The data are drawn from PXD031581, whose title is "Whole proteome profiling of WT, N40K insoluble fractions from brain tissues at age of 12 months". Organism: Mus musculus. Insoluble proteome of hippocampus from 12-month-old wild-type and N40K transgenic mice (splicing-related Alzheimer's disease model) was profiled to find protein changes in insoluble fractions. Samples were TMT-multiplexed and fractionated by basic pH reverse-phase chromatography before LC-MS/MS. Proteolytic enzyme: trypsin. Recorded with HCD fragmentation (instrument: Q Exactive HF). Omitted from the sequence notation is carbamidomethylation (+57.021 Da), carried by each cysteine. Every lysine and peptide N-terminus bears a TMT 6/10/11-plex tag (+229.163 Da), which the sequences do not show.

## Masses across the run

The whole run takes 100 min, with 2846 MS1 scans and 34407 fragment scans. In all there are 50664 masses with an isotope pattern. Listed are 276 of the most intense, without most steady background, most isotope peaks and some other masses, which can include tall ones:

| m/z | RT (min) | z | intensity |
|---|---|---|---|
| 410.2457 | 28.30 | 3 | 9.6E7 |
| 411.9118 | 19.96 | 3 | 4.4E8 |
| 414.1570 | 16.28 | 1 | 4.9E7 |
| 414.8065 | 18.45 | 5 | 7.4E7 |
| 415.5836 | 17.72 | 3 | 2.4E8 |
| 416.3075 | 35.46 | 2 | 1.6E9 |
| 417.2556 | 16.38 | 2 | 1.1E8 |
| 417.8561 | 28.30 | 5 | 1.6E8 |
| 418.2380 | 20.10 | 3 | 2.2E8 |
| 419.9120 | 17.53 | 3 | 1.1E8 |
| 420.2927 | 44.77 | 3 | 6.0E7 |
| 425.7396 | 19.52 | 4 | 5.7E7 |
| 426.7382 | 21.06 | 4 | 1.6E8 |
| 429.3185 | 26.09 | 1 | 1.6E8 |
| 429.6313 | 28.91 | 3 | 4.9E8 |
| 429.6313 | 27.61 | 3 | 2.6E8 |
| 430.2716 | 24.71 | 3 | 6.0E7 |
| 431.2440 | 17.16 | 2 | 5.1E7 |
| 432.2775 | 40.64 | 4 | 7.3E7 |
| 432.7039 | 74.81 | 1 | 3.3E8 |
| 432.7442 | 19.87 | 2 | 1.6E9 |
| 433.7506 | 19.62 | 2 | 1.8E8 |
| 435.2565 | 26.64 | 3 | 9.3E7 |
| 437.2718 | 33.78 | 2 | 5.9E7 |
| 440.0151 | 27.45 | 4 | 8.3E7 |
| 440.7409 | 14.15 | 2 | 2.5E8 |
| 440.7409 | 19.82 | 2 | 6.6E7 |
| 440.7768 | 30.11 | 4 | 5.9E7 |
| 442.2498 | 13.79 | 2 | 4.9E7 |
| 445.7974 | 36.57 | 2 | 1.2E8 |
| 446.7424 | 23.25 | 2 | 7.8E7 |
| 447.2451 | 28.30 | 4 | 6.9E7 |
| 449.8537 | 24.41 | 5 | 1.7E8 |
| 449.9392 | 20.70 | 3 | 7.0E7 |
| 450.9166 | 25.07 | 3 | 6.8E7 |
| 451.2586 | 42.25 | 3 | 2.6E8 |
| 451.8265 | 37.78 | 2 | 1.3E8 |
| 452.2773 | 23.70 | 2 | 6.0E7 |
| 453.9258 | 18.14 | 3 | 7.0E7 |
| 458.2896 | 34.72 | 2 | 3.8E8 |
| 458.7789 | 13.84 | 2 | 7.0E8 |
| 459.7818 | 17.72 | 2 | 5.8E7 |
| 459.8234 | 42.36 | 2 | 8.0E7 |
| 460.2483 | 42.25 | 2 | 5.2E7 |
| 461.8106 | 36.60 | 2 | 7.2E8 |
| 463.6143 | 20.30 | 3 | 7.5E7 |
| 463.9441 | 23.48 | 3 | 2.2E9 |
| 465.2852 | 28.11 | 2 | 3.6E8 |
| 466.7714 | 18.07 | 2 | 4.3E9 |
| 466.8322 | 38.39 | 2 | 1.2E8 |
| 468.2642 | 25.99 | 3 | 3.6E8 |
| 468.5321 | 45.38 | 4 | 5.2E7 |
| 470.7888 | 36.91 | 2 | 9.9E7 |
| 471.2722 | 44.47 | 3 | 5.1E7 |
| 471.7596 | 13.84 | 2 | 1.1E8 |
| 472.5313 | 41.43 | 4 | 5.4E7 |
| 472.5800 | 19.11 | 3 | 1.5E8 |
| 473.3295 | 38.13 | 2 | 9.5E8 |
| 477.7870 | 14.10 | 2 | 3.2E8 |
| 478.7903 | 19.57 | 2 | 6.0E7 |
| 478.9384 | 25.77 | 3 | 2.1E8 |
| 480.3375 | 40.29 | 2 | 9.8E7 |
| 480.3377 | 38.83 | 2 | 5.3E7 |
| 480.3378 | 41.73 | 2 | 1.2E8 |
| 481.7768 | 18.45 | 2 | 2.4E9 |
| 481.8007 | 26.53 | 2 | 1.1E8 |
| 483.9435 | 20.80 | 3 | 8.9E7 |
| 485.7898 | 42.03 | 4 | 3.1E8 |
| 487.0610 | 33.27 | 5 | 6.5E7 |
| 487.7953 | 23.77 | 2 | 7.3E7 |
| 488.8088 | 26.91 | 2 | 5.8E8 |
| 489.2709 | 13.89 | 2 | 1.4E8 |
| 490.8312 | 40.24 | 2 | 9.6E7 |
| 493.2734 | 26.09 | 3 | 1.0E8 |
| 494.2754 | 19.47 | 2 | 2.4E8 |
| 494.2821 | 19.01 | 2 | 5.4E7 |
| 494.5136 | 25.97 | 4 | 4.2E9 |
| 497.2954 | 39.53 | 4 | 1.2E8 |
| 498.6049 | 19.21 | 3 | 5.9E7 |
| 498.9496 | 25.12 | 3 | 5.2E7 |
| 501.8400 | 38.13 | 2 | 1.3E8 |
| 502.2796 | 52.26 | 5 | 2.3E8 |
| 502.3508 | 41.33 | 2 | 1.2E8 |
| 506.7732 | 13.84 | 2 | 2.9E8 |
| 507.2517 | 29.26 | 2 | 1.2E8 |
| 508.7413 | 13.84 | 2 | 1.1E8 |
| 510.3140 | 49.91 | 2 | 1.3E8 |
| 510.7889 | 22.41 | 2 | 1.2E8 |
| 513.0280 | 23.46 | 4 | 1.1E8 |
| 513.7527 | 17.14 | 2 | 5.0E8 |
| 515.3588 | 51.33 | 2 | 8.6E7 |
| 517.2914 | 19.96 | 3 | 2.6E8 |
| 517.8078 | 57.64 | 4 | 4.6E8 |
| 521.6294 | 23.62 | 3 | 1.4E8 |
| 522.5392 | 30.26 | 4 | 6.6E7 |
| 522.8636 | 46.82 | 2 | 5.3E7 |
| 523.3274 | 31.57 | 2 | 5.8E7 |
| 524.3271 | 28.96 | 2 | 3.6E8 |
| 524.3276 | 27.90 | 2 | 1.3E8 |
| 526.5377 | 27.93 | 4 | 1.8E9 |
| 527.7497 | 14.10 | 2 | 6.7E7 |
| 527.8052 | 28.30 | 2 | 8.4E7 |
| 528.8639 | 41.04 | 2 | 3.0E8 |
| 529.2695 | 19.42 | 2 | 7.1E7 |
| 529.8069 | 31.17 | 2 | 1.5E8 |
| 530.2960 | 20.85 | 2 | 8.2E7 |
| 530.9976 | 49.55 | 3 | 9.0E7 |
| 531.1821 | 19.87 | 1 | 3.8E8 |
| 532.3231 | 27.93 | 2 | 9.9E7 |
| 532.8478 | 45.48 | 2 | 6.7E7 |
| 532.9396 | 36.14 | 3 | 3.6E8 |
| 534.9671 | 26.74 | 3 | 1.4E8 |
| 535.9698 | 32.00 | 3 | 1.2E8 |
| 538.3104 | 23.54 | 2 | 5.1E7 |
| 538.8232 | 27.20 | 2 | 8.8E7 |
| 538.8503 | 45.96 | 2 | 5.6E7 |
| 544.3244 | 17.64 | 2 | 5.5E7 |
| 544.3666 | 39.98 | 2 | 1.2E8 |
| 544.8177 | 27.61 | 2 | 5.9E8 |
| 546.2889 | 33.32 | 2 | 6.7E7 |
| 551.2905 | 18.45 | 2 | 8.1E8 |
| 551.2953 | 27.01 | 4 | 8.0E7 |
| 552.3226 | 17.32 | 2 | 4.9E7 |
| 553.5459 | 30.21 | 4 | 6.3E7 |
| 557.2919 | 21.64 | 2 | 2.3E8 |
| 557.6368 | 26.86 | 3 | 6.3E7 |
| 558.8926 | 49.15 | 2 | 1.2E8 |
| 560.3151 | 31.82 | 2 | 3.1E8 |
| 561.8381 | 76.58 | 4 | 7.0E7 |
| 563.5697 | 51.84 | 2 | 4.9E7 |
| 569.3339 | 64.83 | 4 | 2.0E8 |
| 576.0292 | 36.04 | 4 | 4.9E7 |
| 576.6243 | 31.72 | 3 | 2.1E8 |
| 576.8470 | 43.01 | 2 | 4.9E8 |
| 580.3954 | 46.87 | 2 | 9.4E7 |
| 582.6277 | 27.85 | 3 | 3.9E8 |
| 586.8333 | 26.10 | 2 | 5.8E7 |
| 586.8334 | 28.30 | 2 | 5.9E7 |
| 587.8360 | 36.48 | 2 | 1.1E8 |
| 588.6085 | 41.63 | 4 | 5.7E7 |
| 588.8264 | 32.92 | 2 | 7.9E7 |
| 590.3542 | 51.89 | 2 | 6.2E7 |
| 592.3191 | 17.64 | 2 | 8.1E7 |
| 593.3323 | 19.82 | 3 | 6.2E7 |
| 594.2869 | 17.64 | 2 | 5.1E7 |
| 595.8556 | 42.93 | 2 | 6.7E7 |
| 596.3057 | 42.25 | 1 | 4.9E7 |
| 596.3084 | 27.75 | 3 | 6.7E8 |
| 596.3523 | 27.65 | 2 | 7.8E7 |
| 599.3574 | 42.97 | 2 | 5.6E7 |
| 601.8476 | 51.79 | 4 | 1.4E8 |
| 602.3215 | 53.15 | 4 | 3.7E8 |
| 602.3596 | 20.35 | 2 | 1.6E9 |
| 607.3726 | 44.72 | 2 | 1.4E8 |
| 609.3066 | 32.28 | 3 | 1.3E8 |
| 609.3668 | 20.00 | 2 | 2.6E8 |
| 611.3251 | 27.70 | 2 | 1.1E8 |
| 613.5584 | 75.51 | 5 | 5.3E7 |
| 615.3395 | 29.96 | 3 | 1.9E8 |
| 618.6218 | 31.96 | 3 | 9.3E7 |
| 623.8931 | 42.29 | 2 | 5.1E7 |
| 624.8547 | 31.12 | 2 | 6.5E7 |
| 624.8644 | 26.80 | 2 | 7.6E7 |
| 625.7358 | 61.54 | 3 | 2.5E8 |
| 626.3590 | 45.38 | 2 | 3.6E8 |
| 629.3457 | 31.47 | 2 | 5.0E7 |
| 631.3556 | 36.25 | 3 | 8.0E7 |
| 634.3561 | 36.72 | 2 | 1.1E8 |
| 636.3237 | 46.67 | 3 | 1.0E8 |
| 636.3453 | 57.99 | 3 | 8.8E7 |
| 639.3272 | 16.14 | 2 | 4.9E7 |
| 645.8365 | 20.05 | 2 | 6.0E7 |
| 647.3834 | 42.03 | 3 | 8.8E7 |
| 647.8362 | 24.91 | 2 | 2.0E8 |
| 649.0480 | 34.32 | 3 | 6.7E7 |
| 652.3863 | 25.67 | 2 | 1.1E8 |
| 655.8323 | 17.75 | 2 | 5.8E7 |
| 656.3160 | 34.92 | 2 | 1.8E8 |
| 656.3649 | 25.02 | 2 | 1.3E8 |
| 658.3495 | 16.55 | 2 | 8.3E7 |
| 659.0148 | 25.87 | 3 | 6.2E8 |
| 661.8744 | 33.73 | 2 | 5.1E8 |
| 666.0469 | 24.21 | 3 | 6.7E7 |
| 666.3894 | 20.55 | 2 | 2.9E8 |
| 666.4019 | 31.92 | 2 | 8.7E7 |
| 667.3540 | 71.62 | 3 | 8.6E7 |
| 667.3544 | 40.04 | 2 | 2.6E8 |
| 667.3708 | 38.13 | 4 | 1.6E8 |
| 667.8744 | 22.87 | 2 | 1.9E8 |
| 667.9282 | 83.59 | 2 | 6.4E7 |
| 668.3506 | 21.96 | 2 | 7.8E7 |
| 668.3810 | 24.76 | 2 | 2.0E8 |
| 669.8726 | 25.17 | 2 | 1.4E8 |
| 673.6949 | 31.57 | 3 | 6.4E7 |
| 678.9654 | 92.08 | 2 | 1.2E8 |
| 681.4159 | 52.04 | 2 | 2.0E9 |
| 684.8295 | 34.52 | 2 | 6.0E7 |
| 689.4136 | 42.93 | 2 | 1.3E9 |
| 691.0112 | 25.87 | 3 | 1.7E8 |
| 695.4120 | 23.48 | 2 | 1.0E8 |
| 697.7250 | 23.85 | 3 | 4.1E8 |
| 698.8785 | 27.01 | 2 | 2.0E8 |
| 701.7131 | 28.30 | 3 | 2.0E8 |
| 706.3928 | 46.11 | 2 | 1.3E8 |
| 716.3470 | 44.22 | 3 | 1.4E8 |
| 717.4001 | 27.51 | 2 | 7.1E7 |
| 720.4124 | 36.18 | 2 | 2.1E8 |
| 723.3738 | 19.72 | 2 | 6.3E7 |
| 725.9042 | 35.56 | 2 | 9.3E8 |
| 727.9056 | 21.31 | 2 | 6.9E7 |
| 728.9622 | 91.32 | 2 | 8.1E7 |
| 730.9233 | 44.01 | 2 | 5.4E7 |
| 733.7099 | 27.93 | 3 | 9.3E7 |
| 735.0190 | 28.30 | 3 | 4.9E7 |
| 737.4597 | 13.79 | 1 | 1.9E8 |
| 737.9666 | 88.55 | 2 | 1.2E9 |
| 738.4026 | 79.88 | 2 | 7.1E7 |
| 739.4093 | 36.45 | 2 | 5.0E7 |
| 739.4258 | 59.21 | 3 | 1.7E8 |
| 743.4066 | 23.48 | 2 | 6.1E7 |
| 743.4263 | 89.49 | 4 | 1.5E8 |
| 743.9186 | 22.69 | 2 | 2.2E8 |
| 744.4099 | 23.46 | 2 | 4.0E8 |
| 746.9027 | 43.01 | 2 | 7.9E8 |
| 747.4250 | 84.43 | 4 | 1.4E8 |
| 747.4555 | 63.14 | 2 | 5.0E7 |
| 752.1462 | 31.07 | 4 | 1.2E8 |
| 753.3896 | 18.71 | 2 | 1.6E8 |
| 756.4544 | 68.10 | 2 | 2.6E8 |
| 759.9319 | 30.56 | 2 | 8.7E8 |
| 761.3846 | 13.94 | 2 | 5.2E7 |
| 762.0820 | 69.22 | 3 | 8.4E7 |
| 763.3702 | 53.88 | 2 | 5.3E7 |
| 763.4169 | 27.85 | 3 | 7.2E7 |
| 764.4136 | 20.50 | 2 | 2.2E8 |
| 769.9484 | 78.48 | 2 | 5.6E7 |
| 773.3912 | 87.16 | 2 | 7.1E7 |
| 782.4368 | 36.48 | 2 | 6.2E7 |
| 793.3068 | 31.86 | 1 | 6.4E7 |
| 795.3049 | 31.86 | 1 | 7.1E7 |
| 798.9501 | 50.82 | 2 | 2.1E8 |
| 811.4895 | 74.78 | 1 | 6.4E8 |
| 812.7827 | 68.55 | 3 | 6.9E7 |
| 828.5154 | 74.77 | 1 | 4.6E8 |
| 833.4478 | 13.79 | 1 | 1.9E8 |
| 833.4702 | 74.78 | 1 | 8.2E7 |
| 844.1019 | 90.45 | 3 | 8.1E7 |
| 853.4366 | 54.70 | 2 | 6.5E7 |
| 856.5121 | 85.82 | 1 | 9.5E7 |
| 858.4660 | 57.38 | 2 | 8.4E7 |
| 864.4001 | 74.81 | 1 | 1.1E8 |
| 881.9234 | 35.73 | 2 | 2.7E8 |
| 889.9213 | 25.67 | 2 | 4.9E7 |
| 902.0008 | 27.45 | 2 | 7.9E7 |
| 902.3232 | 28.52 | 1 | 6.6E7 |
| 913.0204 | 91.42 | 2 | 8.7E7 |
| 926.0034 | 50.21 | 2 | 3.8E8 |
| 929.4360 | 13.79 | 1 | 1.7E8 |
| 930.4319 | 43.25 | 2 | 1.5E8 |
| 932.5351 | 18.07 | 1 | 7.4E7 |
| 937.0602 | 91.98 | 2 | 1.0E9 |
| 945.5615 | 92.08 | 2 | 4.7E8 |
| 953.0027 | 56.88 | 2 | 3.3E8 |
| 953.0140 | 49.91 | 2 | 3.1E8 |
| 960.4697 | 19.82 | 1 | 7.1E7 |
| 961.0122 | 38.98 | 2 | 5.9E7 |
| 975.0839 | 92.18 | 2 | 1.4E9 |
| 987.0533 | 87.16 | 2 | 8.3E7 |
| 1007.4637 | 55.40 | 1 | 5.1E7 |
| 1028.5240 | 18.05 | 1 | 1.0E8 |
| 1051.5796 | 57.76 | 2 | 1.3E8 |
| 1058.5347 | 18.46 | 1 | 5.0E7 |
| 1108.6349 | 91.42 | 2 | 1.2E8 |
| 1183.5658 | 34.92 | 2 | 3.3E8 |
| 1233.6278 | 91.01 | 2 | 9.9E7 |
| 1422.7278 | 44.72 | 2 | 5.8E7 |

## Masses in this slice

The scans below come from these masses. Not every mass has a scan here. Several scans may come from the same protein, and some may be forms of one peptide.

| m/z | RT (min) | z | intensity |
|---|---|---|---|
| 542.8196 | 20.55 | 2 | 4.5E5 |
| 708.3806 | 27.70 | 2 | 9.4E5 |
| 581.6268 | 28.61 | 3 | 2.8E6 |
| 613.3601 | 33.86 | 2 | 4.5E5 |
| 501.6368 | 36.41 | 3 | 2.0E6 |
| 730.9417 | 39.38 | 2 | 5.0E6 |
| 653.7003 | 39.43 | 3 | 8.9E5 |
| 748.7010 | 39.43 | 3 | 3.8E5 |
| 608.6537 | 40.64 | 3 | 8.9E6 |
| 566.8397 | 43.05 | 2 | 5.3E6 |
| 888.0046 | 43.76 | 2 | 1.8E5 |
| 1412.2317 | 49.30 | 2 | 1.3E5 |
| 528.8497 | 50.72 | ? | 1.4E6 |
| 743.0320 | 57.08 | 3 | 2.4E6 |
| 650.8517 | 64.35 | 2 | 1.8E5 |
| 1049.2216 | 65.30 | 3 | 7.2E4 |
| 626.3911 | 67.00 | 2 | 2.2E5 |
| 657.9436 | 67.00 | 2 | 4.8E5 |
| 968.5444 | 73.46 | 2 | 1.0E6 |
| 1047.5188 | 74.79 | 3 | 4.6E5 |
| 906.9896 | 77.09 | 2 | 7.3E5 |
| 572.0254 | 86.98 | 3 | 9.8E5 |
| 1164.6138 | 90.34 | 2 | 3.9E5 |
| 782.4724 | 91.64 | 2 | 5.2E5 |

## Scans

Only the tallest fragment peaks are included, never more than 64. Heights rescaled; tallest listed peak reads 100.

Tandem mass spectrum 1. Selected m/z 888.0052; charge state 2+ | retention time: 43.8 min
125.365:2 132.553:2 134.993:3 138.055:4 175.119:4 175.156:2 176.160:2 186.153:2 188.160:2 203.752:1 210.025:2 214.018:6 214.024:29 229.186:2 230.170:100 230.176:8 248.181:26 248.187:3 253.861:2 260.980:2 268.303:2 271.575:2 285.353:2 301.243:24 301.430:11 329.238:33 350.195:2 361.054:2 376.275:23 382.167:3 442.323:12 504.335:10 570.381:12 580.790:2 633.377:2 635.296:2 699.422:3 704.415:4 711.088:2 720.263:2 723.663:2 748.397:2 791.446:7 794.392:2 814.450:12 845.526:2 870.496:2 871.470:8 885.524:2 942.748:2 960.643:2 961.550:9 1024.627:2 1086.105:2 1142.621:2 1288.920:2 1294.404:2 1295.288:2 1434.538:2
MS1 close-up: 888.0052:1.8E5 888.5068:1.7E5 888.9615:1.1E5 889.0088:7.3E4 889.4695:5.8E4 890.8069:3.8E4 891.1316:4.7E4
Sequences that fit: {"VIQEDGLSAEQK": "very high"}
From: Dynein axonemal assembly factor 9 (Dnaaf9, Q7TT23)
Assigned peaks:
- 230.170: intact tag
- 301.243: a1
- 329.238: b1
- 376.275: y1
- 442.323: b2
- 504.335: y2
- 570.381: b3
- 633.377: y3
- 699.422: b4
- 704.415: y4
- 791.446: y5
- 814.450: b5
- 871.470: b6
- 961.550: y7
- 1142.621: b9

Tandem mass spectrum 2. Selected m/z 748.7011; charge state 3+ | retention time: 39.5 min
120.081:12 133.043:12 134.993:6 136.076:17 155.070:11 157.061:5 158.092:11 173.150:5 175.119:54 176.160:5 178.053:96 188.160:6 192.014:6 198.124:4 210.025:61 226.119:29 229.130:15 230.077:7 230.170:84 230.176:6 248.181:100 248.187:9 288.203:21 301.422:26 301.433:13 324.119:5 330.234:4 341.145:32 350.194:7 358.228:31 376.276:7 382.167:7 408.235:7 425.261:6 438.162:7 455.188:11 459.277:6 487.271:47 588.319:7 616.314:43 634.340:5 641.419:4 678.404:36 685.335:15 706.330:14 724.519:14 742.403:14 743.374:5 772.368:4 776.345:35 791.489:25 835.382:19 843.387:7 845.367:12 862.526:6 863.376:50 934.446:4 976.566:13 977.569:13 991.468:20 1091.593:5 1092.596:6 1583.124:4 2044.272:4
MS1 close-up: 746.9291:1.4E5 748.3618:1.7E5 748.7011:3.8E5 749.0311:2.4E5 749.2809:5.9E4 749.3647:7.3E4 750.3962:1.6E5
Sequences that fit: {"QEECSPQDNALGLM[+15.9949]HLR at M+1": "very high"}
From: WD repeat and FYVE domain-containing protein 3 (Wdfy3, Q6VNB8)
Assigned peaks:
- 133.043: imm C(cam)
- 158.092: y1-NH3
- 175.119: y1
- 230.170: intact tag
- 288.203: y2
- 330.234: a1
- 341.145: internal PQD
- 358.228: b1
- 408.235: y3-NH3
- 425.261: y3
- 455.188: internal PQDN
- 459.277: a2
- 487.271: b2
- 588.319: a3
- 616.314: b3
- 678.404: y6-CH4SO
- 742.403: y6
- 776.345: b4
- 791.489: y7-CH4SO
- 835.382: a5
- 845.367: b5-H2O
- 862.526: y8-CH4SO
- 863.376: b5
- 976.566: y9-CH4SO
- 977.569: y9-CH4SO isotope
- 1091.593: y10-CH4SO
- 1092.596: y10-CH4SO isotope

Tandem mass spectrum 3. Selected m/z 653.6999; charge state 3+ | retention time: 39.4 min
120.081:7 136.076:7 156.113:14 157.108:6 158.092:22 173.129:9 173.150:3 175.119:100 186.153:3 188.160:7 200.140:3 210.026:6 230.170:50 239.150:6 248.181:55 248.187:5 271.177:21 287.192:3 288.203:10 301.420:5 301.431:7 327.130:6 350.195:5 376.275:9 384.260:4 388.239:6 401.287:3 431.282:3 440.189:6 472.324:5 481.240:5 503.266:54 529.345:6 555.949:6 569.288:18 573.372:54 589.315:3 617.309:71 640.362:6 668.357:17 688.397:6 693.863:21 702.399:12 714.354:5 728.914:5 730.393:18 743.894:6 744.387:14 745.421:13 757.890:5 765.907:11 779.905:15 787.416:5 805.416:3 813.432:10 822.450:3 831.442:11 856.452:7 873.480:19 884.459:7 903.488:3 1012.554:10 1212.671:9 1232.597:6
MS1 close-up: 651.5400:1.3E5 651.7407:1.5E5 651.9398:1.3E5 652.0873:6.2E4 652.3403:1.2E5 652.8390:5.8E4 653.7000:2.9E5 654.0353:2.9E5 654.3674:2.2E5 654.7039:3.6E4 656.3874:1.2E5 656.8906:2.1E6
Sequences that fit: {"GTDNITVRQGDTAILR": "very high"}
From: Limbic system-associated membrane protein (Lsamp, Q8BLK3)
Assigned peaks:
- 157.108: y1-H2O
- 158.092: y1-NH3
- 175.119: y1
- 230.170: intact tag
- 271.177: y2-NH3
- 287.192: b1
- 288.203: y2
- 384.260: y3-NH3
- 388.239: b2
- 401.287: y3
- 472.324: y4
- 503.266: b3
- 573.372: y5
- 589.315: a4
- 617.309: b4
- 688.397: y6
- 693.863: b11^2+
- 702.399: a5
- 728.914: y13^2+
- 730.393: b5
- 744.387: b12^2+
- 745.421: y7
- 779.905: b13^2+
- 813.432: b6-H2O
- 831.442: b6
- 856.452: y8-NH3
- 873.480: y8
- 1012.554: y9-NH3
- 1212.671: y11-NH3

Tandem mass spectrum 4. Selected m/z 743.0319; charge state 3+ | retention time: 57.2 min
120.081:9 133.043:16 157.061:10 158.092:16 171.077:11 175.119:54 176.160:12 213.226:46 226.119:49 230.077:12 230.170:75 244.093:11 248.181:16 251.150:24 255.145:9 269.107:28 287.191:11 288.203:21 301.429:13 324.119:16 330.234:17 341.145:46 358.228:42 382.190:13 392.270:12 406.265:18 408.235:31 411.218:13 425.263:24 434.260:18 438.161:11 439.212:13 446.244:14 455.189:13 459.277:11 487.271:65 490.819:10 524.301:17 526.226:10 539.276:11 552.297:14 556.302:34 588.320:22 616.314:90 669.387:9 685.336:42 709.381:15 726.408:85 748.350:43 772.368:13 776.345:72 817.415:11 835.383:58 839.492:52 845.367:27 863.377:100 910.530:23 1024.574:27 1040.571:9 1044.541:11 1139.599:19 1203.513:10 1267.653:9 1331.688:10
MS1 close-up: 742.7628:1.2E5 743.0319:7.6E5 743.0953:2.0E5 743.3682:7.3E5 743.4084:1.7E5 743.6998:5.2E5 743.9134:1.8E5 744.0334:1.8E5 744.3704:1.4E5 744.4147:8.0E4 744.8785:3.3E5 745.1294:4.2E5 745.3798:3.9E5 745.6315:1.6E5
Sequences that fit: {"QEECSPQDNALGLMHLR": "very high"}
From: WD repeat and FYVE domain-containing protein 3 (Wdfy3, Q6VNB8)
Assigned peaks:
- 133.043: imm C(cam)
- 158.092: y1-NH3
- 175.119: y1
- 226.119: internal PQ
- 230.077: internal DN
- 230.170: intact tag
- 244.093: internal QD
- 251.150: internal HL
- 269.107: internal MH
- 288.203: y2
- 330.234: a1
- 341.145: internal PQD
- 358.228: b1
- 382.190: internal LMH
- 408.235: y3-NH3
- 425.263: y3
- 439.212: internal GLMH
- 455.189: internal PQDN
- 459.277: a2
- 487.271: b2
- 526.226: internal PQDNA
- 539.276: y4-NH3
- 556.302: y4
- 588.320: a3
- 616.314: b3
- 669.387: y5
- 709.381: y6-NH3
- 726.408: y6
- 748.350: a4
- 776.345: b4
- 835.383: a5
- 839.492: y7
- 845.367: b5-H2O
- 863.377: b5
- 910.530: y8
- 1024.574: y9
- 1139.599: y10
- 1203.513: b8
- 1267.653: y11

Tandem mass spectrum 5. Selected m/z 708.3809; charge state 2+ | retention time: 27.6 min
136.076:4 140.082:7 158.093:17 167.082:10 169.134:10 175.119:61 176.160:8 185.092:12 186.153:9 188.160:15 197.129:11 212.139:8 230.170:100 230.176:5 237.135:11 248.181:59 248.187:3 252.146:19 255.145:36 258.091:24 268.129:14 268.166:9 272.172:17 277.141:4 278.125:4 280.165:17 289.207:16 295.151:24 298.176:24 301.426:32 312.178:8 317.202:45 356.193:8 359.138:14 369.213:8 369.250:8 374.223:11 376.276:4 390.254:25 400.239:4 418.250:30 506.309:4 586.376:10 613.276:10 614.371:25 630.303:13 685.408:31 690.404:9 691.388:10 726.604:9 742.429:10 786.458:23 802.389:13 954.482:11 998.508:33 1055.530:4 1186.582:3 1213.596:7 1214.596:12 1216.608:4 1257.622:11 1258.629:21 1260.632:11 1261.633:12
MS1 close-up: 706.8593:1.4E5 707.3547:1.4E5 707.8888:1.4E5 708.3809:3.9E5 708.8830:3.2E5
Sequences that fit: {"STPVATPCTPR": "very high"}
From: Trafficking kinesin-binding protein 1 (Trak1, Q6PD31)
Assigned peaks:
- 158.093: y1-NH3
- 175.119: y1
- 230.170: intact tag
- 255.145: y2-NH3
- 268.166: internal PVA
- 272.172: y2
- 280.165: internal TPV-H2O
- 289.207: a1
- 298.176: internal TPV
- 317.202: b1
- 356.193: y3-NH3
- 359.138: internal TPC
- 369.213: internal TPVA
- 390.254: a2
- 400.239: b2-H2O
- 418.250: b2
- 586.376: a4
- 613.276: y5-NH3
- 614.371: b4
- 630.303: y5
- 685.408: b5
- 786.458: b6
- 802.389: y7
- 998.508: y9

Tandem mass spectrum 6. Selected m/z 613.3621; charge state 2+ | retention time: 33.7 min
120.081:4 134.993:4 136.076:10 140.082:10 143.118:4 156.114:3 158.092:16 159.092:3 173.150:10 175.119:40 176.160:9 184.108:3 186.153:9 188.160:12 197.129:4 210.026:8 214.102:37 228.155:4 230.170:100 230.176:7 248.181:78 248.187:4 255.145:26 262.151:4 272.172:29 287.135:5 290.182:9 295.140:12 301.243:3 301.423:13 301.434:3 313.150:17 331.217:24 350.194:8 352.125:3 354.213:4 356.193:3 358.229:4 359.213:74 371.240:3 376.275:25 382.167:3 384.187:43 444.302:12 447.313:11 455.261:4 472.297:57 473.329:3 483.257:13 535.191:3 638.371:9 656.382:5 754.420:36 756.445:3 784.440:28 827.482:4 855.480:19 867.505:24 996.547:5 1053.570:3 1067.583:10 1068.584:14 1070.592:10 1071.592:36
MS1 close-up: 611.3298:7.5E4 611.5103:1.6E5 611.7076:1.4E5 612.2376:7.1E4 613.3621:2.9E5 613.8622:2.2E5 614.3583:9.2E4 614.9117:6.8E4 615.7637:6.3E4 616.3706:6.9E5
Sequences that fit: {"EIPSQAVPR": "very high"}
From: Centrobin (Cntrob, Q8CB62)
Assigned peaks:
- 158.092: y1-NH3
- 175.119: y1
- 197.129: internal VP
- 230.170: intact tag
- 255.145: y2-NH3
- 272.172: y2
- 287.135: internal SQA
- 295.140: internal PSQ-H2O
- 313.150: internal PSQ
- 331.217: a1
- 354.213: y3-NH3
- 359.213: b1
- 371.240: y3
- 384.187: internal PSQA
- 444.302: a2
- 472.297: b2
- 483.257: internal PSQAV
- 638.371: b4-H2O
- 656.382: b4
- 754.420: y7
- 756.445: a5
- 784.440: b5
- 827.482: a6
- 855.480: b6
- 867.505: y8

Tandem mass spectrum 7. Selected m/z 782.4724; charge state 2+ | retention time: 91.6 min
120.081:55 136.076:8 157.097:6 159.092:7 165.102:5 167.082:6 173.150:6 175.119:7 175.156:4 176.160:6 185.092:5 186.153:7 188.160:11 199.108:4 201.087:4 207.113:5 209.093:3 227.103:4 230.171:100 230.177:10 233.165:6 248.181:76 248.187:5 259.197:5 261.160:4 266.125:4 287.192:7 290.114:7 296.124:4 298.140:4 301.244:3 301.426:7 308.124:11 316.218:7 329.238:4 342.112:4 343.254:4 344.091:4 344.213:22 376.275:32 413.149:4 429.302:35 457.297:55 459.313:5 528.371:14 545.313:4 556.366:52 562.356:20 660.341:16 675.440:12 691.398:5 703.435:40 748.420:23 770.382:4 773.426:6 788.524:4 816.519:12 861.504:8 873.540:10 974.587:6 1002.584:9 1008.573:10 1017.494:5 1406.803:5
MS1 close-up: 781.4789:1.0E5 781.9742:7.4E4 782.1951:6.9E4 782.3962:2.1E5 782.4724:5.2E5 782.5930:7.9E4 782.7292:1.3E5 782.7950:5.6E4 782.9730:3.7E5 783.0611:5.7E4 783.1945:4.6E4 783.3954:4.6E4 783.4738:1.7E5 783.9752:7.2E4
Sequences that fit: {"GGLVFIGEWK": "very high"}
From: Mannosyl-oligosaccharide 1,2-alpha-mannosidase IB (Man1a2, P39098)
Assigned peaks:
- 120.081: imm F
- 159.092: imm W
- 230.171: intact tag
- 233.165: internal FI-CO
- 259.197: a1
- 261.160: internal FI
- 287.192: b1
- 316.218: a2
- 344.213: b2
- 376.275: y1
- 429.302: a3
- 457.297: b3
- 528.371: a4
- 556.366: b4
- 562.356: y2
- 675.440: a5
- 691.398: y3
- 703.435: b5
- 748.420: y4
- 788.524: a6
- 816.519: b6
- 861.504: y5
- 873.540: b7
- 974.587: a8
- 1002.584: b8
- 1008.573: y6

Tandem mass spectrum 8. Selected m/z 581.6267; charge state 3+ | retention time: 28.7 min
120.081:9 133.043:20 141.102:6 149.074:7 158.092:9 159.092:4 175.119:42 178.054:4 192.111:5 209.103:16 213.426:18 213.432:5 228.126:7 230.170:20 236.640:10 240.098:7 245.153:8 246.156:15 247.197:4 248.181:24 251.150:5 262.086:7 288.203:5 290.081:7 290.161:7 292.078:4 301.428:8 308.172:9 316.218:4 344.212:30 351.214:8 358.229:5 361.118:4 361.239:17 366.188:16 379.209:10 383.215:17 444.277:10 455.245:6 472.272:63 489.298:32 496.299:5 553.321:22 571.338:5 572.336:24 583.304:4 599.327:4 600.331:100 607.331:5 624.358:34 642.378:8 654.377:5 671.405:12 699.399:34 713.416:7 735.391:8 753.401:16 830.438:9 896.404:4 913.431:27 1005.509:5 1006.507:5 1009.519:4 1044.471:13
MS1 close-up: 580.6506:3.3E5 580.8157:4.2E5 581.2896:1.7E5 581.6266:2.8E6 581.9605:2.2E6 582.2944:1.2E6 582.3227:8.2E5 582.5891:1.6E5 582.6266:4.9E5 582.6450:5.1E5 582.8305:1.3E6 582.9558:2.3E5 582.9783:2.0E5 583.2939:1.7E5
Sequences that fit: {"NQQVMCEAGLHAR": "very high"}
From: WD repeat and FYVE domain-containing protein 3 (Wdfy3, Q6VNB8)
Assigned peaks:
- 133.043: imm C(cam)
- 158.092: y1-NH3
- 175.119: y1
- 192.111: y3^2+
- 209.103: internal HA
- 230.170: intact tag
- 246.156: y2
- 251.150: internal LH
- 262.086: internal CE-CO
- 290.081: internal CE
- 292.078: internal MC
- 308.172: internal GLH
- 316.218: a1
- 344.212: b1
- 361.118: internal CEA
- 366.188: y3-NH3
- 379.209: internal AGLH
- 383.215: y3
- 444.277: a2
- 455.245: b2-NH3
- 472.272: b2
- 496.299: y4
- 553.321: y5
- 572.336: a3
- 583.304: b3-NH3
- 600.331: b3
- 607.331: y6-NH3
- 624.358: y6
- 671.405: a4
- 699.399: b4
- 735.391: y7-H2O
- 753.401: y7
- 830.438: b5
- 896.404: y8-NH3
- 913.431: y8
- 1044.471: y9

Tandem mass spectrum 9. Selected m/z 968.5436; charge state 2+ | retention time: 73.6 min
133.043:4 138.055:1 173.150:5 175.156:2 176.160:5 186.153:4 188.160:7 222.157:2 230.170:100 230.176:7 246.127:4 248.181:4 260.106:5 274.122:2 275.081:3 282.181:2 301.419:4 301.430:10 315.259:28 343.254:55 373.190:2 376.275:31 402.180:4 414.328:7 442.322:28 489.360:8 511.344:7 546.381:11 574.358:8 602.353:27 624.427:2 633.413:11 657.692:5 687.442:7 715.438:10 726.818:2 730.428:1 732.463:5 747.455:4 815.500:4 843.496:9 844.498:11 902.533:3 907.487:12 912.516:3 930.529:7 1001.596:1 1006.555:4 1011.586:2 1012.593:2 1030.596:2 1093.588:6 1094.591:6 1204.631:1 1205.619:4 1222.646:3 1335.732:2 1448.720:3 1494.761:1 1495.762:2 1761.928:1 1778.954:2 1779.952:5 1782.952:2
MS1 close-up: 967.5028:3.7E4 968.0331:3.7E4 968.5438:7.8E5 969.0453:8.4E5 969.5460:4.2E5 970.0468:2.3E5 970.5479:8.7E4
Sequences that fit: {"LVCLQSVCNSGLK": "very high"}
From: Vacuolar protein sorting-associated protein 33A (Vps33a, Q9D2N9)
Assigned peaks:
- 133.043: imm C(cam)
- 230.170: intact tag
- 246.127: internal CL-CO
- 260.106: internal VC
- 274.122: internal CL
- 275.081: internal CN
- 315.259: a1
- 343.254: b1
- 373.190: internal VCL
- 376.275: y1
- 402.180: internal CLQ
- 414.328: a2
- 442.322: b2
- 489.360: y2
- 546.381: y3
- 574.358: a3
- 602.353: b3
- 633.413: y4
- 687.442: a4
- 715.438: b4
- 730.428: y5-NH3
- 747.455: y5
- 815.500: a5
- 843.496: b5
- 902.533: a6
- 907.487: y6
- 912.516: b6-H2O
- 930.529: b6
- 1006.555: y7
- 1011.586: b7-H2O
- 1012.593: b7-H2O isotope
- 1093.588: y8
- 1094.591: y8 isotope
- 1494.761: y11
- 1495.762: y11 isotope

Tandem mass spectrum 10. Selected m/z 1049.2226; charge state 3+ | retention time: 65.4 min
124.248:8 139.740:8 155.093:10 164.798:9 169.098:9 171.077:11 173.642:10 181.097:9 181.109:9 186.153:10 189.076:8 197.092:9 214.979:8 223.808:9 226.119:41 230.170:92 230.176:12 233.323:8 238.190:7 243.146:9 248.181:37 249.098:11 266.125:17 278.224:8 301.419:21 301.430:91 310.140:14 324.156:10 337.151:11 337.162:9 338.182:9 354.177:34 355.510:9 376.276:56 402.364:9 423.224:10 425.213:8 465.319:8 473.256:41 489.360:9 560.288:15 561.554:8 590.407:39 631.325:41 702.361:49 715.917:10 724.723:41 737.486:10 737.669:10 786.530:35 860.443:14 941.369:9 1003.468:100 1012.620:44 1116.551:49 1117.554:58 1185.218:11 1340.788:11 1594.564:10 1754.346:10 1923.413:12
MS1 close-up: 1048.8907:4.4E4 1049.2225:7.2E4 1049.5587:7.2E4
Sequences that fit: {"QDSAAWDLPQQAHQPTEPEPVTIK at M+1": "high"}
From: Matrilin-2 (Matn2, O08746)
Assigned peaks:
- 230.170: intact tag
- 324.156: internal PEP
- 337.162: internal QAH
- 354.177: internal PQQ
- 376.276: y1
- 423.224: internal PEPV
- 425.213: internal PQQA
- 473.256: b2
- 489.360: y2
- 560.288: b3
- 590.407: y3
- 631.325: b4
- 702.361: b5
- 786.530: y5
- 1003.468: b7
- 1012.620: y7
- 1116.551: b8
- 1117.554: b8 isotope

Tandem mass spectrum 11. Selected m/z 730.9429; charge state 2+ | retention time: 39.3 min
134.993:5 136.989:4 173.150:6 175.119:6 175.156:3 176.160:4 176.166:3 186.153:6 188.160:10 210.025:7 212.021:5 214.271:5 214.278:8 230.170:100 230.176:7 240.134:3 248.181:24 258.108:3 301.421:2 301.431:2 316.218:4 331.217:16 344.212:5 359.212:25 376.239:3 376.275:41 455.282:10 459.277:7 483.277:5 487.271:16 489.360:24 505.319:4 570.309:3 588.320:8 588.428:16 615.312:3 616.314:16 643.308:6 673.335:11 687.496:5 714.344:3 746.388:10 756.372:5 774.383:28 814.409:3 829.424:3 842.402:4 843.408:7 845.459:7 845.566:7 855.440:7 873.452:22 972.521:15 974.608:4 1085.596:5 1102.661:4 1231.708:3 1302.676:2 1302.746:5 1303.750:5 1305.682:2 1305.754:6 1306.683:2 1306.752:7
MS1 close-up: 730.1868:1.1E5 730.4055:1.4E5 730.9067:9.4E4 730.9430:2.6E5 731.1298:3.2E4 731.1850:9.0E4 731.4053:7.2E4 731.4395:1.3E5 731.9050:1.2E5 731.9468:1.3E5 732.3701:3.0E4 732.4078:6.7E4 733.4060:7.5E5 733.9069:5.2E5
Sequences that fit: {"EQEGTVVLK": "very high"}
From: Intersectin-1 (Itsn1, Q9Z0R4)
Assigned peaks:
- 230.170: intact tag
- 258.108: internal QE
- 331.217: a1
- 359.212: b1
- 376.275: y1
- 459.277: a2
- 487.271: b2
- 489.360: y2
- 588.320: a3
- 588.428: y3
- 616.314: b3
- 673.335: b4
- 687.496: y4
- 746.388: a5
- 756.372: b5-H2O
- 774.383: b5
- 845.459: a6
- 845.566: y6
- 855.440: b6-H2O
- 873.452: b6
- 972.521: b7
- 974.608: y7
- 1085.596: b8
- 1102.661: y8

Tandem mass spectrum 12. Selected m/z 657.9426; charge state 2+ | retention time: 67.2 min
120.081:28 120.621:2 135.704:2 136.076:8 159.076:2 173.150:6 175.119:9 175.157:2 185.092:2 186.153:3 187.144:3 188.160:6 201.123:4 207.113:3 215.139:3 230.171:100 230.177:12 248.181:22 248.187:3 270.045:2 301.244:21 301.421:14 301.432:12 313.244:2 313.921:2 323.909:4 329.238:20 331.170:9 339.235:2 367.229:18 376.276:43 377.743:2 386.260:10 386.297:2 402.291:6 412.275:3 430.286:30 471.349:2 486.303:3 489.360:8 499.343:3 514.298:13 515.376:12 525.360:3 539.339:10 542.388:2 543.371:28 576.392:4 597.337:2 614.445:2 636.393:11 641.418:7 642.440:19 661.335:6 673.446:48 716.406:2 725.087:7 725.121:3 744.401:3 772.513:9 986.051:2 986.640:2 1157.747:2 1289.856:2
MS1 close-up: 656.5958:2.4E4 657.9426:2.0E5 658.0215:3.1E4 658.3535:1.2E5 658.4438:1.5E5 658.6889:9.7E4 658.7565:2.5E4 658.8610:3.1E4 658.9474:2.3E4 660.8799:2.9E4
Sequences that fit: {"VTIVPSIK": "very high"}
From: SID1 transmembrane family member 1 (Sidt1, Q6AXF6)
Assigned peaks:
- 185.092: internal PS
- 187.144: internal TI-CO
- 201.123: internal SI
- 215.139: internal TI
- 230.171: intact tag
- 301.244: a1
- 329.238: b1
- 376.276: y1
- 402.291: a2
- 412.275: b2-H2O
- 430.286: b2
- 471.349: y2-H2O
- 489.360: y2
- 515.376: a3
- 525.360: b3-H2O
- 543.371: b3
- 576.392: y3
- 614.445: a4
- 642.440: b4
- 673.446: y4
- 772.513: y5
- 986.640: y7

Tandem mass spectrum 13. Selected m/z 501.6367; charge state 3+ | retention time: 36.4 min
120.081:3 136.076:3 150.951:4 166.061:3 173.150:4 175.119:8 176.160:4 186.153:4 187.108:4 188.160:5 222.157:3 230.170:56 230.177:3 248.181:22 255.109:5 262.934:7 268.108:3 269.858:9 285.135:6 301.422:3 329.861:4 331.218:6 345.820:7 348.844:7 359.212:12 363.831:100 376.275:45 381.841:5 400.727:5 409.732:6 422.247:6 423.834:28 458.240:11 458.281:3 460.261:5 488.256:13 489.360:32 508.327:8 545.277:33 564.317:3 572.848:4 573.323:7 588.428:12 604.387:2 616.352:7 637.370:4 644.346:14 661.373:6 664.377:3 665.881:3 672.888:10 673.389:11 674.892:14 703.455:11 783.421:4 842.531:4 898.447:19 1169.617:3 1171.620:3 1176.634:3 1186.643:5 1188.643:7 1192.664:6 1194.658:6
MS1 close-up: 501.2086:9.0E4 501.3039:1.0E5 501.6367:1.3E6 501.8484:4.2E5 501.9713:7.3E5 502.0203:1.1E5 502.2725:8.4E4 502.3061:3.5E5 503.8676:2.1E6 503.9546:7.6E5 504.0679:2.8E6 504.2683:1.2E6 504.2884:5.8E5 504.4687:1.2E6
Sequences that fit: {"EEGVRDVLK": "very high"}
From: Isoleucine--tRNA ligase, cytoplasmic (Iars1, Q8BU30)
Assigned peaks:
- 230.170: intact tag
- 331.218: a1
- 359.212: b1
- 376.275: y1
- 400.727: b5^2+
- 458.240: b6^2+
- 460.261: a2
- 488.256: b2
- 489.360: y2
- 508.327: y7^2+
- 545.277: b3
- 564.317: b8^2+
- 572.848: y8^2+
- 588.428: y3
- 616.352: a4
- 644.346: b4
- 703.455: y4
- 783.421: b5-NH3
- 842.531: y5-NH3
- 898.447: b6-NH3

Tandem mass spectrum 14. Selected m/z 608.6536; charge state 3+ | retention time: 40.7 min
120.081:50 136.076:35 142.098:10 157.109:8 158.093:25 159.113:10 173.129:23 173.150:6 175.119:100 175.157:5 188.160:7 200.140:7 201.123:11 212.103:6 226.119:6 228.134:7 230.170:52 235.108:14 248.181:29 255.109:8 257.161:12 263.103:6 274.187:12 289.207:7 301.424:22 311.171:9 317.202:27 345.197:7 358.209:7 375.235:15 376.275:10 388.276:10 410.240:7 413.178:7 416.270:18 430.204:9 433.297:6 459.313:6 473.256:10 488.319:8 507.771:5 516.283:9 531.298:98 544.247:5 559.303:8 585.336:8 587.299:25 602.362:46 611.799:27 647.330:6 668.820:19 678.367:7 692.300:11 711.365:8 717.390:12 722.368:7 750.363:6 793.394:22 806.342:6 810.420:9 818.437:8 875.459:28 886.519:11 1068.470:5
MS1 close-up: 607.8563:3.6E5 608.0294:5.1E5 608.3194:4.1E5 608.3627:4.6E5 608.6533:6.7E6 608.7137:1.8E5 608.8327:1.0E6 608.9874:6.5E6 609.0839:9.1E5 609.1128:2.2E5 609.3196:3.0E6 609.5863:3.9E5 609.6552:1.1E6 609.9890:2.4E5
Sequences that fit: {"SVDFN[+0.9840]RGTDNITVR": "very high"}
From: Limbic system-associated membrane protein (Lsamp, Q8BLK3)
Assigned peaks:
- 120.081: imm F
- 157.109: y1-H2O
- 158.093: y1-NH3
- 173.129: internal TV-CO
- 175.119: y1
- 200.140: internal NI-CO
- 201.123: internal TV
- 228.134: internal NI
- 230.170: intact tag
- 235.108: internal DF-CO
- 257.161: y2-NH3
- 263.103: internal DF
- 274.187: y2
- 289.207: a1
- 317.202: b1
- 358.209: y3-NH3
- 375.235: y3
- 388.276: a2
- 416.270: b2
- 430.204: internal N[+0.9840]RGT
- 488.319: y4
- 507.771: y9-NH3^2+
- 516.283: y9^2+
- 531.298: b3
- 585.336: y5-NH3
- 602.362: y5
- 611.799: b9^2+
- 647.330: y11^2+
- 668.820: b10^2+
- 678.367: b4
- 717.390: y6
- 793.394: b5
- 818.437: y7
- 875.459: y8

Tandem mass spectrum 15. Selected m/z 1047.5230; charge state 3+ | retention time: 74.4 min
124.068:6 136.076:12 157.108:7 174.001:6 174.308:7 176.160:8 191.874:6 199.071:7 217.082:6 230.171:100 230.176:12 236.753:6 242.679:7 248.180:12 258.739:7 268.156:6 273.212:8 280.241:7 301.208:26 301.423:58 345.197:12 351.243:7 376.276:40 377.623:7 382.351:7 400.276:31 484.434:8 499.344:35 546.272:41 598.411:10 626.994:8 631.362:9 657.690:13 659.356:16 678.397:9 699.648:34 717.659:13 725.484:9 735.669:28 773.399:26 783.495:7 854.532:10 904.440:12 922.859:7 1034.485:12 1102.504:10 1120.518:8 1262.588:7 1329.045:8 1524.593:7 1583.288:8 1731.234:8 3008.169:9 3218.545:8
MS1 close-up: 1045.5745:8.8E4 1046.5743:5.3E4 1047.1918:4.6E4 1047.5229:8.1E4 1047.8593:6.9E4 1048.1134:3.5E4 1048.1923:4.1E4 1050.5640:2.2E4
Sequences that fit: {"DSNINMESVFDYSDSTQDEKK at M+1": "high"}
From: Nucleolar protein 11 (Nol11, Q8BJW5)
Assigned peaks:
- 136.076: imm Y
- 230.171: intact tag
- 345.197: b1
- 376.276: y1
- 546.272: b3
- 631.362: a4
- 659.356: b4
- 773.399: b5
- 904.440: b6
- 1102.504: b8-H2O
- 1120.518: b8

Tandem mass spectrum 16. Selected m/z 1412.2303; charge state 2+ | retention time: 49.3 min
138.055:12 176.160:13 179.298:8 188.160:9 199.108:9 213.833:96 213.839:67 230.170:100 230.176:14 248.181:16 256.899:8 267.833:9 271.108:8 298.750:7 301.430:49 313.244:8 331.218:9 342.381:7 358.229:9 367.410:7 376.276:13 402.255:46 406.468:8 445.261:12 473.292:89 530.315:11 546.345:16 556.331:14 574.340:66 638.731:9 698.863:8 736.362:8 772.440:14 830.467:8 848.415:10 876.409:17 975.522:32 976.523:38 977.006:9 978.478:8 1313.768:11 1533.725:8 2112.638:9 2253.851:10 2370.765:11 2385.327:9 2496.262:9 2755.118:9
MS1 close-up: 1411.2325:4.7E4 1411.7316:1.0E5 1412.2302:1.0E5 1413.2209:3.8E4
Sequences that fit: {"TAATPTPSPPPPGTTQDALAGVGSTGSR at M+2": "moderate", "TAATPTPSPPPPGTTQ[+0.9840]DALAGVGSTGSR at M+1": "very low"}
From: Multiple C2 and transmembrane domain-containing protein 1 (Mctp1, E9PV86)
Assigned peaks (best match):
- 230.170: intact tag
- 331.218: b1
- 402.255: b2
- 473.292: b3
- 546.345: a4
- 556.331: b4-H2O
- 574.340: b4
- 772.440: b6
- 975.522: y11
- 976.523: y11 isotope

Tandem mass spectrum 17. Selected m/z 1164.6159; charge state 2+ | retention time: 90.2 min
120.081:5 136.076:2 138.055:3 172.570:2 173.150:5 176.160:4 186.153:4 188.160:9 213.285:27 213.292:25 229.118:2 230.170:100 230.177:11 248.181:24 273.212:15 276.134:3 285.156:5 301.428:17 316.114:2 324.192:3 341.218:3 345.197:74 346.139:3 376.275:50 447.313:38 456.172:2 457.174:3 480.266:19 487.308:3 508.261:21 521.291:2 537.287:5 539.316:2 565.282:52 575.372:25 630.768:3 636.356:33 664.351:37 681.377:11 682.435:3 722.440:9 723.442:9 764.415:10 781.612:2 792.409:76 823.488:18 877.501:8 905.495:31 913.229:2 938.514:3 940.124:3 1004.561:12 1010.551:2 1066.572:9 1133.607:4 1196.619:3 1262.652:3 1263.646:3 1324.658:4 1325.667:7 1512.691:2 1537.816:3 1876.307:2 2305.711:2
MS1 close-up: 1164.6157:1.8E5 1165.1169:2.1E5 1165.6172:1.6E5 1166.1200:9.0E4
Sequences that fit: {"DYGVQLVEEGADTFQAK": "very high"}
From: Large ribosomal subunit protein uL15m (Mrpl15, Q9CPR5)
Assigned peaks:
- 120.081: imm F
- 136.076: imm Y
- 229.118: internal VE
- 230.170: intact tag
- 276.134: internal FQ
- 285.156: internal GVQ
- 316.114: internal EEG
- 341.218: internal VQL
- 345.197: b1
- 376.275: y1
- 447.313: y2
- 480.266: a2
- 508.261: b2
- 537.287: a3
- 565.282: b3
- 575.372: y3
- 636.356: a4
- 664.351: b4
- 722.440: y4
- 764.415: a5
- 792.409: b5
- 823.488: y5
- 877.501: a6
- 905.495: b6
- 938.514: y6
- 1004.561: b7
- 1066.572: y8
- 1133.607: b8
- 1262.652: b9
- 1263.646: b9 isotope
- 1324.658: y10

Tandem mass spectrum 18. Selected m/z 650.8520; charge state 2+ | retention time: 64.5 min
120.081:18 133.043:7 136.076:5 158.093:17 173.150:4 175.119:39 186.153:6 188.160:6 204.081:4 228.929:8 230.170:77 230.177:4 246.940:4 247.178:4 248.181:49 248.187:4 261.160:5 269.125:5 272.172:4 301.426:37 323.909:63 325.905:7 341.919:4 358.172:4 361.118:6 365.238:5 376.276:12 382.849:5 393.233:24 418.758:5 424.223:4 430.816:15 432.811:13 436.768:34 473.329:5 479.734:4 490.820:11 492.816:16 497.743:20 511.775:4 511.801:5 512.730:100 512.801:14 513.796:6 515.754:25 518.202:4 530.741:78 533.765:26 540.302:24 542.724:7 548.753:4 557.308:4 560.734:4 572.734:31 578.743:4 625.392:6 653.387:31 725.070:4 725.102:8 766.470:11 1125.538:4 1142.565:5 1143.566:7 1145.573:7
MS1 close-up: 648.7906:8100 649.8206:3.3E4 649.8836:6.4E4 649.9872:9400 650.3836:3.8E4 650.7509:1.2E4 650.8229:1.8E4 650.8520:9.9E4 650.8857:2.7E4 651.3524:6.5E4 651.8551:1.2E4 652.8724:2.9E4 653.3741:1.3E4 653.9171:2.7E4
Sequences that fit: {"YFLLCAER": "high"}
From: Trafficking kinesin-binding protein 1 (Trak1, Q6PD31)
Assigned peaks:
- 120.081: imm F
- 133.043: imm C(cam)
- 136.076: imm Y
- 158.093: y1-NH3
- 175.119: y1
- 230.170: intact tag
- 358.172: y3-NH3
- 365.238: a1
- 393.233: b1
- 518.202: y4-NH3
- 540.302: b2
- 625.392: a3
- 653.387: b3
- 766.470: b4

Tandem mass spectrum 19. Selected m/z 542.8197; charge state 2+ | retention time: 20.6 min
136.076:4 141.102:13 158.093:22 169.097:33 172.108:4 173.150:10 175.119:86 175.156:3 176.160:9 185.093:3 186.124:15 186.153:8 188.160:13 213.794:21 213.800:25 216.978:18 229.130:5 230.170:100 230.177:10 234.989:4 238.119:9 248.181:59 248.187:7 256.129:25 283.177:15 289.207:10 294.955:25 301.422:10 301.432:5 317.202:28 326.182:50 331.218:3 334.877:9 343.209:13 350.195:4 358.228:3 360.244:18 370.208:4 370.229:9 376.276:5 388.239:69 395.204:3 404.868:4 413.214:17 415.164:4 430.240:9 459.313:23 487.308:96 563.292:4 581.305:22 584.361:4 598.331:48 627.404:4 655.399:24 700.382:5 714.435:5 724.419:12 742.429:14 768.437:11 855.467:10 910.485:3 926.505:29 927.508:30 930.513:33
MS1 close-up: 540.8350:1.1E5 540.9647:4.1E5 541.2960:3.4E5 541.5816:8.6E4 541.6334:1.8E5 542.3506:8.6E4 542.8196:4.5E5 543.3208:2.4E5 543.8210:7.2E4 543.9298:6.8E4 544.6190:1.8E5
Sequences that fit: {"SAVPASPAR": "very high"}
From: Distal membrane-arm assembly complex protein 1 (Dmac1, Q9CQ00)
Assigned peaks:
- 141.102: internal PA-CO
- 158.093: y1-NH3
- 169.097: internal PA
- 175.119: y1
- 185.093: internal SP
- 229.130: y2-NH3
- 230.170: intact tag
- 238.119: internal PAS-H2O
- 256.129: internal PAS
- 289.207: a1
- 317.202: b1
- 326.182: y3-NH3
- 343.209: y3
- 360.244: a2
- 370.229: b2-H2O
- 388.239: b2
- 413.214: y4-NH3
- 430.240: y4
- 459.313: a3
- 487.308: b3
- 581.305: y6-NH3
- 584.361: b4
- 598.331: y6
- 627.404: a5
- 655.399: b5
- 714.435: a6
- 724.419: b6-H2O
- 742.429: b6
- 768.437: y8

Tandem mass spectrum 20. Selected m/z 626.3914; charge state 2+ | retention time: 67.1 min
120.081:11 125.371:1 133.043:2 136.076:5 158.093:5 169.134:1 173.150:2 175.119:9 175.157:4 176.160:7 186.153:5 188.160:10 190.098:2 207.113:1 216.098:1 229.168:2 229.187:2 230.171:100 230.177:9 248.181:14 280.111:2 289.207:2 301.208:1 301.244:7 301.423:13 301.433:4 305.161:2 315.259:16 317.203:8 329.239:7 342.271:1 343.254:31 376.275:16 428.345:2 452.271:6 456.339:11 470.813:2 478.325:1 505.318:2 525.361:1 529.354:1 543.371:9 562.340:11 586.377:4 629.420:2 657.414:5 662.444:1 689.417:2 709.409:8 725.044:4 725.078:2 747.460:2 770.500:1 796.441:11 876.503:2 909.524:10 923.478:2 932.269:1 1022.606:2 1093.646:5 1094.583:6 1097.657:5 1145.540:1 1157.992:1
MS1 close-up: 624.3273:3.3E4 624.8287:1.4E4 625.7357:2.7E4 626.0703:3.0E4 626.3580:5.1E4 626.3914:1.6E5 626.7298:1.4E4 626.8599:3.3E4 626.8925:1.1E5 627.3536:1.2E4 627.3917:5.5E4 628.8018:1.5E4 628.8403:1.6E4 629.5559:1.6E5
Sequences that fit: {"LLSFGEK": "very high"}
From: ATPase PAAT (Paat, Q9D2Q3)
Assigned peaks:
- 120.081: imm F
- 230.171: intact tag
- 315.259: a1
- 343.254: b1
- 376.275: y1
- 428.345: a2
- 456.339: b2
- 505.318: y2
- 525.361: b3-H2O
- 543.371: b3
- 562.340: y3
- 709.409: y4
- 747.460: b5
- 796.441: y5
- 876.503: b6
- 909.524: y6

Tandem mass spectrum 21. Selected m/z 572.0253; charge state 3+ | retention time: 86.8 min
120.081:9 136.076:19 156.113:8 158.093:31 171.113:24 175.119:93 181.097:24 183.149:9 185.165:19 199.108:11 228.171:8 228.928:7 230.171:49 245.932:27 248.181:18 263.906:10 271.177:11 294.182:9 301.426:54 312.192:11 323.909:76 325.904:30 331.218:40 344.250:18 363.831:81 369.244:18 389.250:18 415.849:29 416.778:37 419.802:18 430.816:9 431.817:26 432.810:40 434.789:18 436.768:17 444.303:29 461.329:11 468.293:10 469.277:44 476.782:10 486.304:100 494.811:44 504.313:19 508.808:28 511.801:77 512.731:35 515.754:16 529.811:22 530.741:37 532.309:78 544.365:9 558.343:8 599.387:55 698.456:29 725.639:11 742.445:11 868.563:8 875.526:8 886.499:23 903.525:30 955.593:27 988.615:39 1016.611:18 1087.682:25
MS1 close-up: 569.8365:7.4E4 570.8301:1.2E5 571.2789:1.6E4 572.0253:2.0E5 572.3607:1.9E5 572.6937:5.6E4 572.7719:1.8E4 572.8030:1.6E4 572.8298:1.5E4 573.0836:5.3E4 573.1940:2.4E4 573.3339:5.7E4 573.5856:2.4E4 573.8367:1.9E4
Sequences that fit: {"RYPLSGLVLPTLR": "very high"}
From: Alkyldihydroxyacetonephosphate synthase, peroxisomal (Agps, Q8C0I1)
Assigned peaks:
- 136.076: imm Y
- 158.093: y1-NH3
- 175.119: y1
- 230.171: intact tag
- 271.177: y2-NH3
- 294.182: internal LPT-H2O
- 312.192: internal LPT
- 389.250: y3
- 434.789: y8^2+
- 468.293: y4-H2O
- 469.277: y4-NH3
- 486.304: y4
- 508.808: b7^2+
- 532.309: b2-NH3
- 558.343: b8^2+
- 599.387: y5
- 698.456: y6
- 742.445: b4-NH3
- 868.563: y8
- 875.526: a6
- 886.499: b6-NH3
- 903.525: b6
- 955.593: y9
- 988.615: a7
- 1016.611: b7

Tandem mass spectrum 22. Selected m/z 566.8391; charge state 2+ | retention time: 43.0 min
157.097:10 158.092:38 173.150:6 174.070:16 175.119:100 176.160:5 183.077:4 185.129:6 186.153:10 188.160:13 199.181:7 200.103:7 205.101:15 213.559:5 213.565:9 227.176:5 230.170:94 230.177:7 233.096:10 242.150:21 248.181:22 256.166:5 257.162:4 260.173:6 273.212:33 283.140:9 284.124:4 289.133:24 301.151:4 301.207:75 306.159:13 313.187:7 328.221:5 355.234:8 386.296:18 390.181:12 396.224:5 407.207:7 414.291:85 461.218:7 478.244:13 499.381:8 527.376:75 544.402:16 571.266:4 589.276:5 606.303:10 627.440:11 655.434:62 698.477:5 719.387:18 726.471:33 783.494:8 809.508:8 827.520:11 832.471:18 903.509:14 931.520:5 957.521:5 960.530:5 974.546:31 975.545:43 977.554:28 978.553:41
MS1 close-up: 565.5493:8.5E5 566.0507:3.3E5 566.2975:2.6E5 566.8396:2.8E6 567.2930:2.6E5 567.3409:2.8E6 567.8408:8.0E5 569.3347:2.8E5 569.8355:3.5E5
Sequences that fit: {"AILQATMR": "very high"}
From: Aminoacyl tRNA synthase complex-interacting multifunctional protein 1 (Aimp1, P31230)
Assigned peaks:
- 158.092: y1-NH3
- 175.119: y1
- 199.181: internal IL-CO
- 200.103: internal QA
- 205.101: internal TM-CO
- 227.176: internal IL
- 230.170: intact tag
- 233.096: internal TM
- 242.150: internal LQ
- 273.212: a1
- 283.140: internal QAT-H2O
- 289.133: y2-NH3
- 301.151: internal QAT
- 301.207: b1
- 306.159: y2
- 313.187: internal LQA
- 355.234: internal ILQ
- 386.296: a2
- 390.181: y3-NH3
- 407.207: y3
- 414.291: b2
- 461.218: y4-NH3
- 478.244: y4
- 499.381: a3
- 527.376: b3
- 589.276: y5-NH3
- 606.303: y5
- 627.440: a4
- 655.434: b4
- 698.477: a5
- 719.387: y6
- 726.471: b5
- 809.508: b6-H2O
- 827.520: b6
- 832.471: y7

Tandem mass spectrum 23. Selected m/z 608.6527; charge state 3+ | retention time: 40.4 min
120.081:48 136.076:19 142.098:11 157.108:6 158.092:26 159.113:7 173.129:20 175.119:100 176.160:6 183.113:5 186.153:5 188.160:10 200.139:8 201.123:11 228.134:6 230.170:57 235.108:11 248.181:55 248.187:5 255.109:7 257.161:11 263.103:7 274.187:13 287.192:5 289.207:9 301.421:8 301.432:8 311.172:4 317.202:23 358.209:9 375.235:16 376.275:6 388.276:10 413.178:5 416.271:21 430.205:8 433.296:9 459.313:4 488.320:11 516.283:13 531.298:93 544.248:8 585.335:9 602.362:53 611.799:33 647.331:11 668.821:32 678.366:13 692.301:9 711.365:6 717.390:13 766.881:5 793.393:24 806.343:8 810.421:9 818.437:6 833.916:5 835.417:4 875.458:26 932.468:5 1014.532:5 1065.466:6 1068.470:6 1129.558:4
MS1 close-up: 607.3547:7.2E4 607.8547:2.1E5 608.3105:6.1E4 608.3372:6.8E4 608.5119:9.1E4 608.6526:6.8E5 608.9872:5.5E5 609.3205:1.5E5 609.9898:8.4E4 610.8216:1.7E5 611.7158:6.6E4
Same precursor as scan 14 and at about the same time. Recurring here: that scan's y3, y4, y5, y6, y7, y8, y9^2+ and y11^2+.
Sequences that fit: {"SVDFN[+0.9840]RGTDNITVR": "very high"}
From: Limbic system-associated membrane protein (Lsamp, Q8BLK3)
Assigned peaks:
- 120.081: imm F
- 157.108: y1-H2O
- 158.092: y1-NH3
- 173.129: internal TV-CO
- 175.119: y1
- 183.113: internal TV-H2O
- 200.139: internal NI-CO
- 201.123: internal TV
- 228.134: internal NI
- 230.170: intact tag
- 235.108: internal DF-CO
- 257.161: y2-NH3
- 263.103: internal DF
- 274.187: y2
- 289.207: a1
- 317.202: b1
- 358.209: y3-NH3
- 375.235: y3
- 388.276: a2
- 416.271: b2
- 430.205: internal N[+0.9840]RGT
- 488.320: y4
- 516.283: y9^2+
- 531.298: b3
- 585.335: y5-NH3
- 602.362: y5
- 611.799: b9^2+
- 647.331: y11^2+
- 668.821: b10^2+
- 678.366: b4
- 717.390: y6
- 766.881: b12-H2O^2+
- 793.393: b5
- 818.437: y7
- 875.458: y8
- 932.468: b6-NH3
- 1014.532: y9-NH3
- 1129.558: y10-NH3

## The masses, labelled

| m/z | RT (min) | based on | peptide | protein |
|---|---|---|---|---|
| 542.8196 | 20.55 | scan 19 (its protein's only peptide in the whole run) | SAVPASPAR | Dmac1 (rests on one peptide) |
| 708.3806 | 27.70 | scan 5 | STPVATPCTPR | Trak1 |
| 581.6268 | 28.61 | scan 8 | NQQVMCEAGLHAR | Wdfy3 |
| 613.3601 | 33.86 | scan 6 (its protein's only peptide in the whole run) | EIPSQAVPR | Cntrob (rests on one peptide) |
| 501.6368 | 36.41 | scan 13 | EEGVRDVLK | Iars1 |
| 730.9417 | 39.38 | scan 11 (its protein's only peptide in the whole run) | EQEGTVVLK | Itsn1 (rests on one peptide) |
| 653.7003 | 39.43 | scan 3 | GTDNITVRQGDTAILR | Lsamp |
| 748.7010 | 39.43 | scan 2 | QEECSPQDNALGLM[+15.9949]HLR at M+1 | Wdfy3 |
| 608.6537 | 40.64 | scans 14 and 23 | SVDFN[+0.9840]RGTDNITVR | Lsamp |
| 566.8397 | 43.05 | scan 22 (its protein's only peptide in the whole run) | AILQATMR | Aimp1 (rests on one peptide) |
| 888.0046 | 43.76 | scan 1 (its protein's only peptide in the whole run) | VIQEDGLSAEQK | Dnaaf9 (rests on one peptide) |
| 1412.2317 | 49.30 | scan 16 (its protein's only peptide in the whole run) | TAATPTPSPPPPGTTQDALAGVGSTGSR at M+2 (uncertain) | Mctp1 (rests on one peptide) |
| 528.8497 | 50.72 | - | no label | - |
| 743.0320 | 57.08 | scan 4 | QEECSPQDNALGLMHLR | Wdfy3 |
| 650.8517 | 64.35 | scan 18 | YFLLCAER | Trak1 |
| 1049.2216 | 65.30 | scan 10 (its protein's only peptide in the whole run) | QDSAAWDLPQQAHQPTEPEPVTIK at M+1 | Matn2 (rests on one peptide) |
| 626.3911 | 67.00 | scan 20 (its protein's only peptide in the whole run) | LLSFGEK | Paat (rests on one peptide) |
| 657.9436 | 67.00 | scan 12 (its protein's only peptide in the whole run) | VTIVPSIK | Sidt1 (rests on one peptide) |
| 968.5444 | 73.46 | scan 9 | LVCLQSVCNSGLK | Vps33a |
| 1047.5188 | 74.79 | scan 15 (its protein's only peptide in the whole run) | DSNINMESVFDYSDSTQDEKK at M+1 | Nol11 (rests on one peptide) |
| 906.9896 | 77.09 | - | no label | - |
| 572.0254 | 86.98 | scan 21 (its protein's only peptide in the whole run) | RYPLSGLVLPTLR | Agps (rests on one peptide) |
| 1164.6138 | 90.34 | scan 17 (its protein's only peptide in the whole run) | DYGVQLVEEGADTFQAK | Mrpl15 (rests on one peptide) |
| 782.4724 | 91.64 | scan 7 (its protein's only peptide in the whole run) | GGLVFIGEWK | Man1a2 (rests on one peptide) |

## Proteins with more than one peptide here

- Scans 2, 4 and 8: 2 peptides of WD repeat and FYVE domain-containing protein 3 (Wdfy3, Q6VNB8). These scans cover residues 13-29 and 891-903 of its 3508 residues.
- Scans 3, 14 and 23: 2 peptides of Limbic system-associated membrane protein (Lsamp, Q8BLK3). These scans cover residues 31-52 of its 341 residues.
- Scans 5 and 18: 2 peptides of Trafficking kinesin-binding protein 1 (Trak1, Q6PD31). These scans cover residues 93-100 and 703-713 of its 939 residues.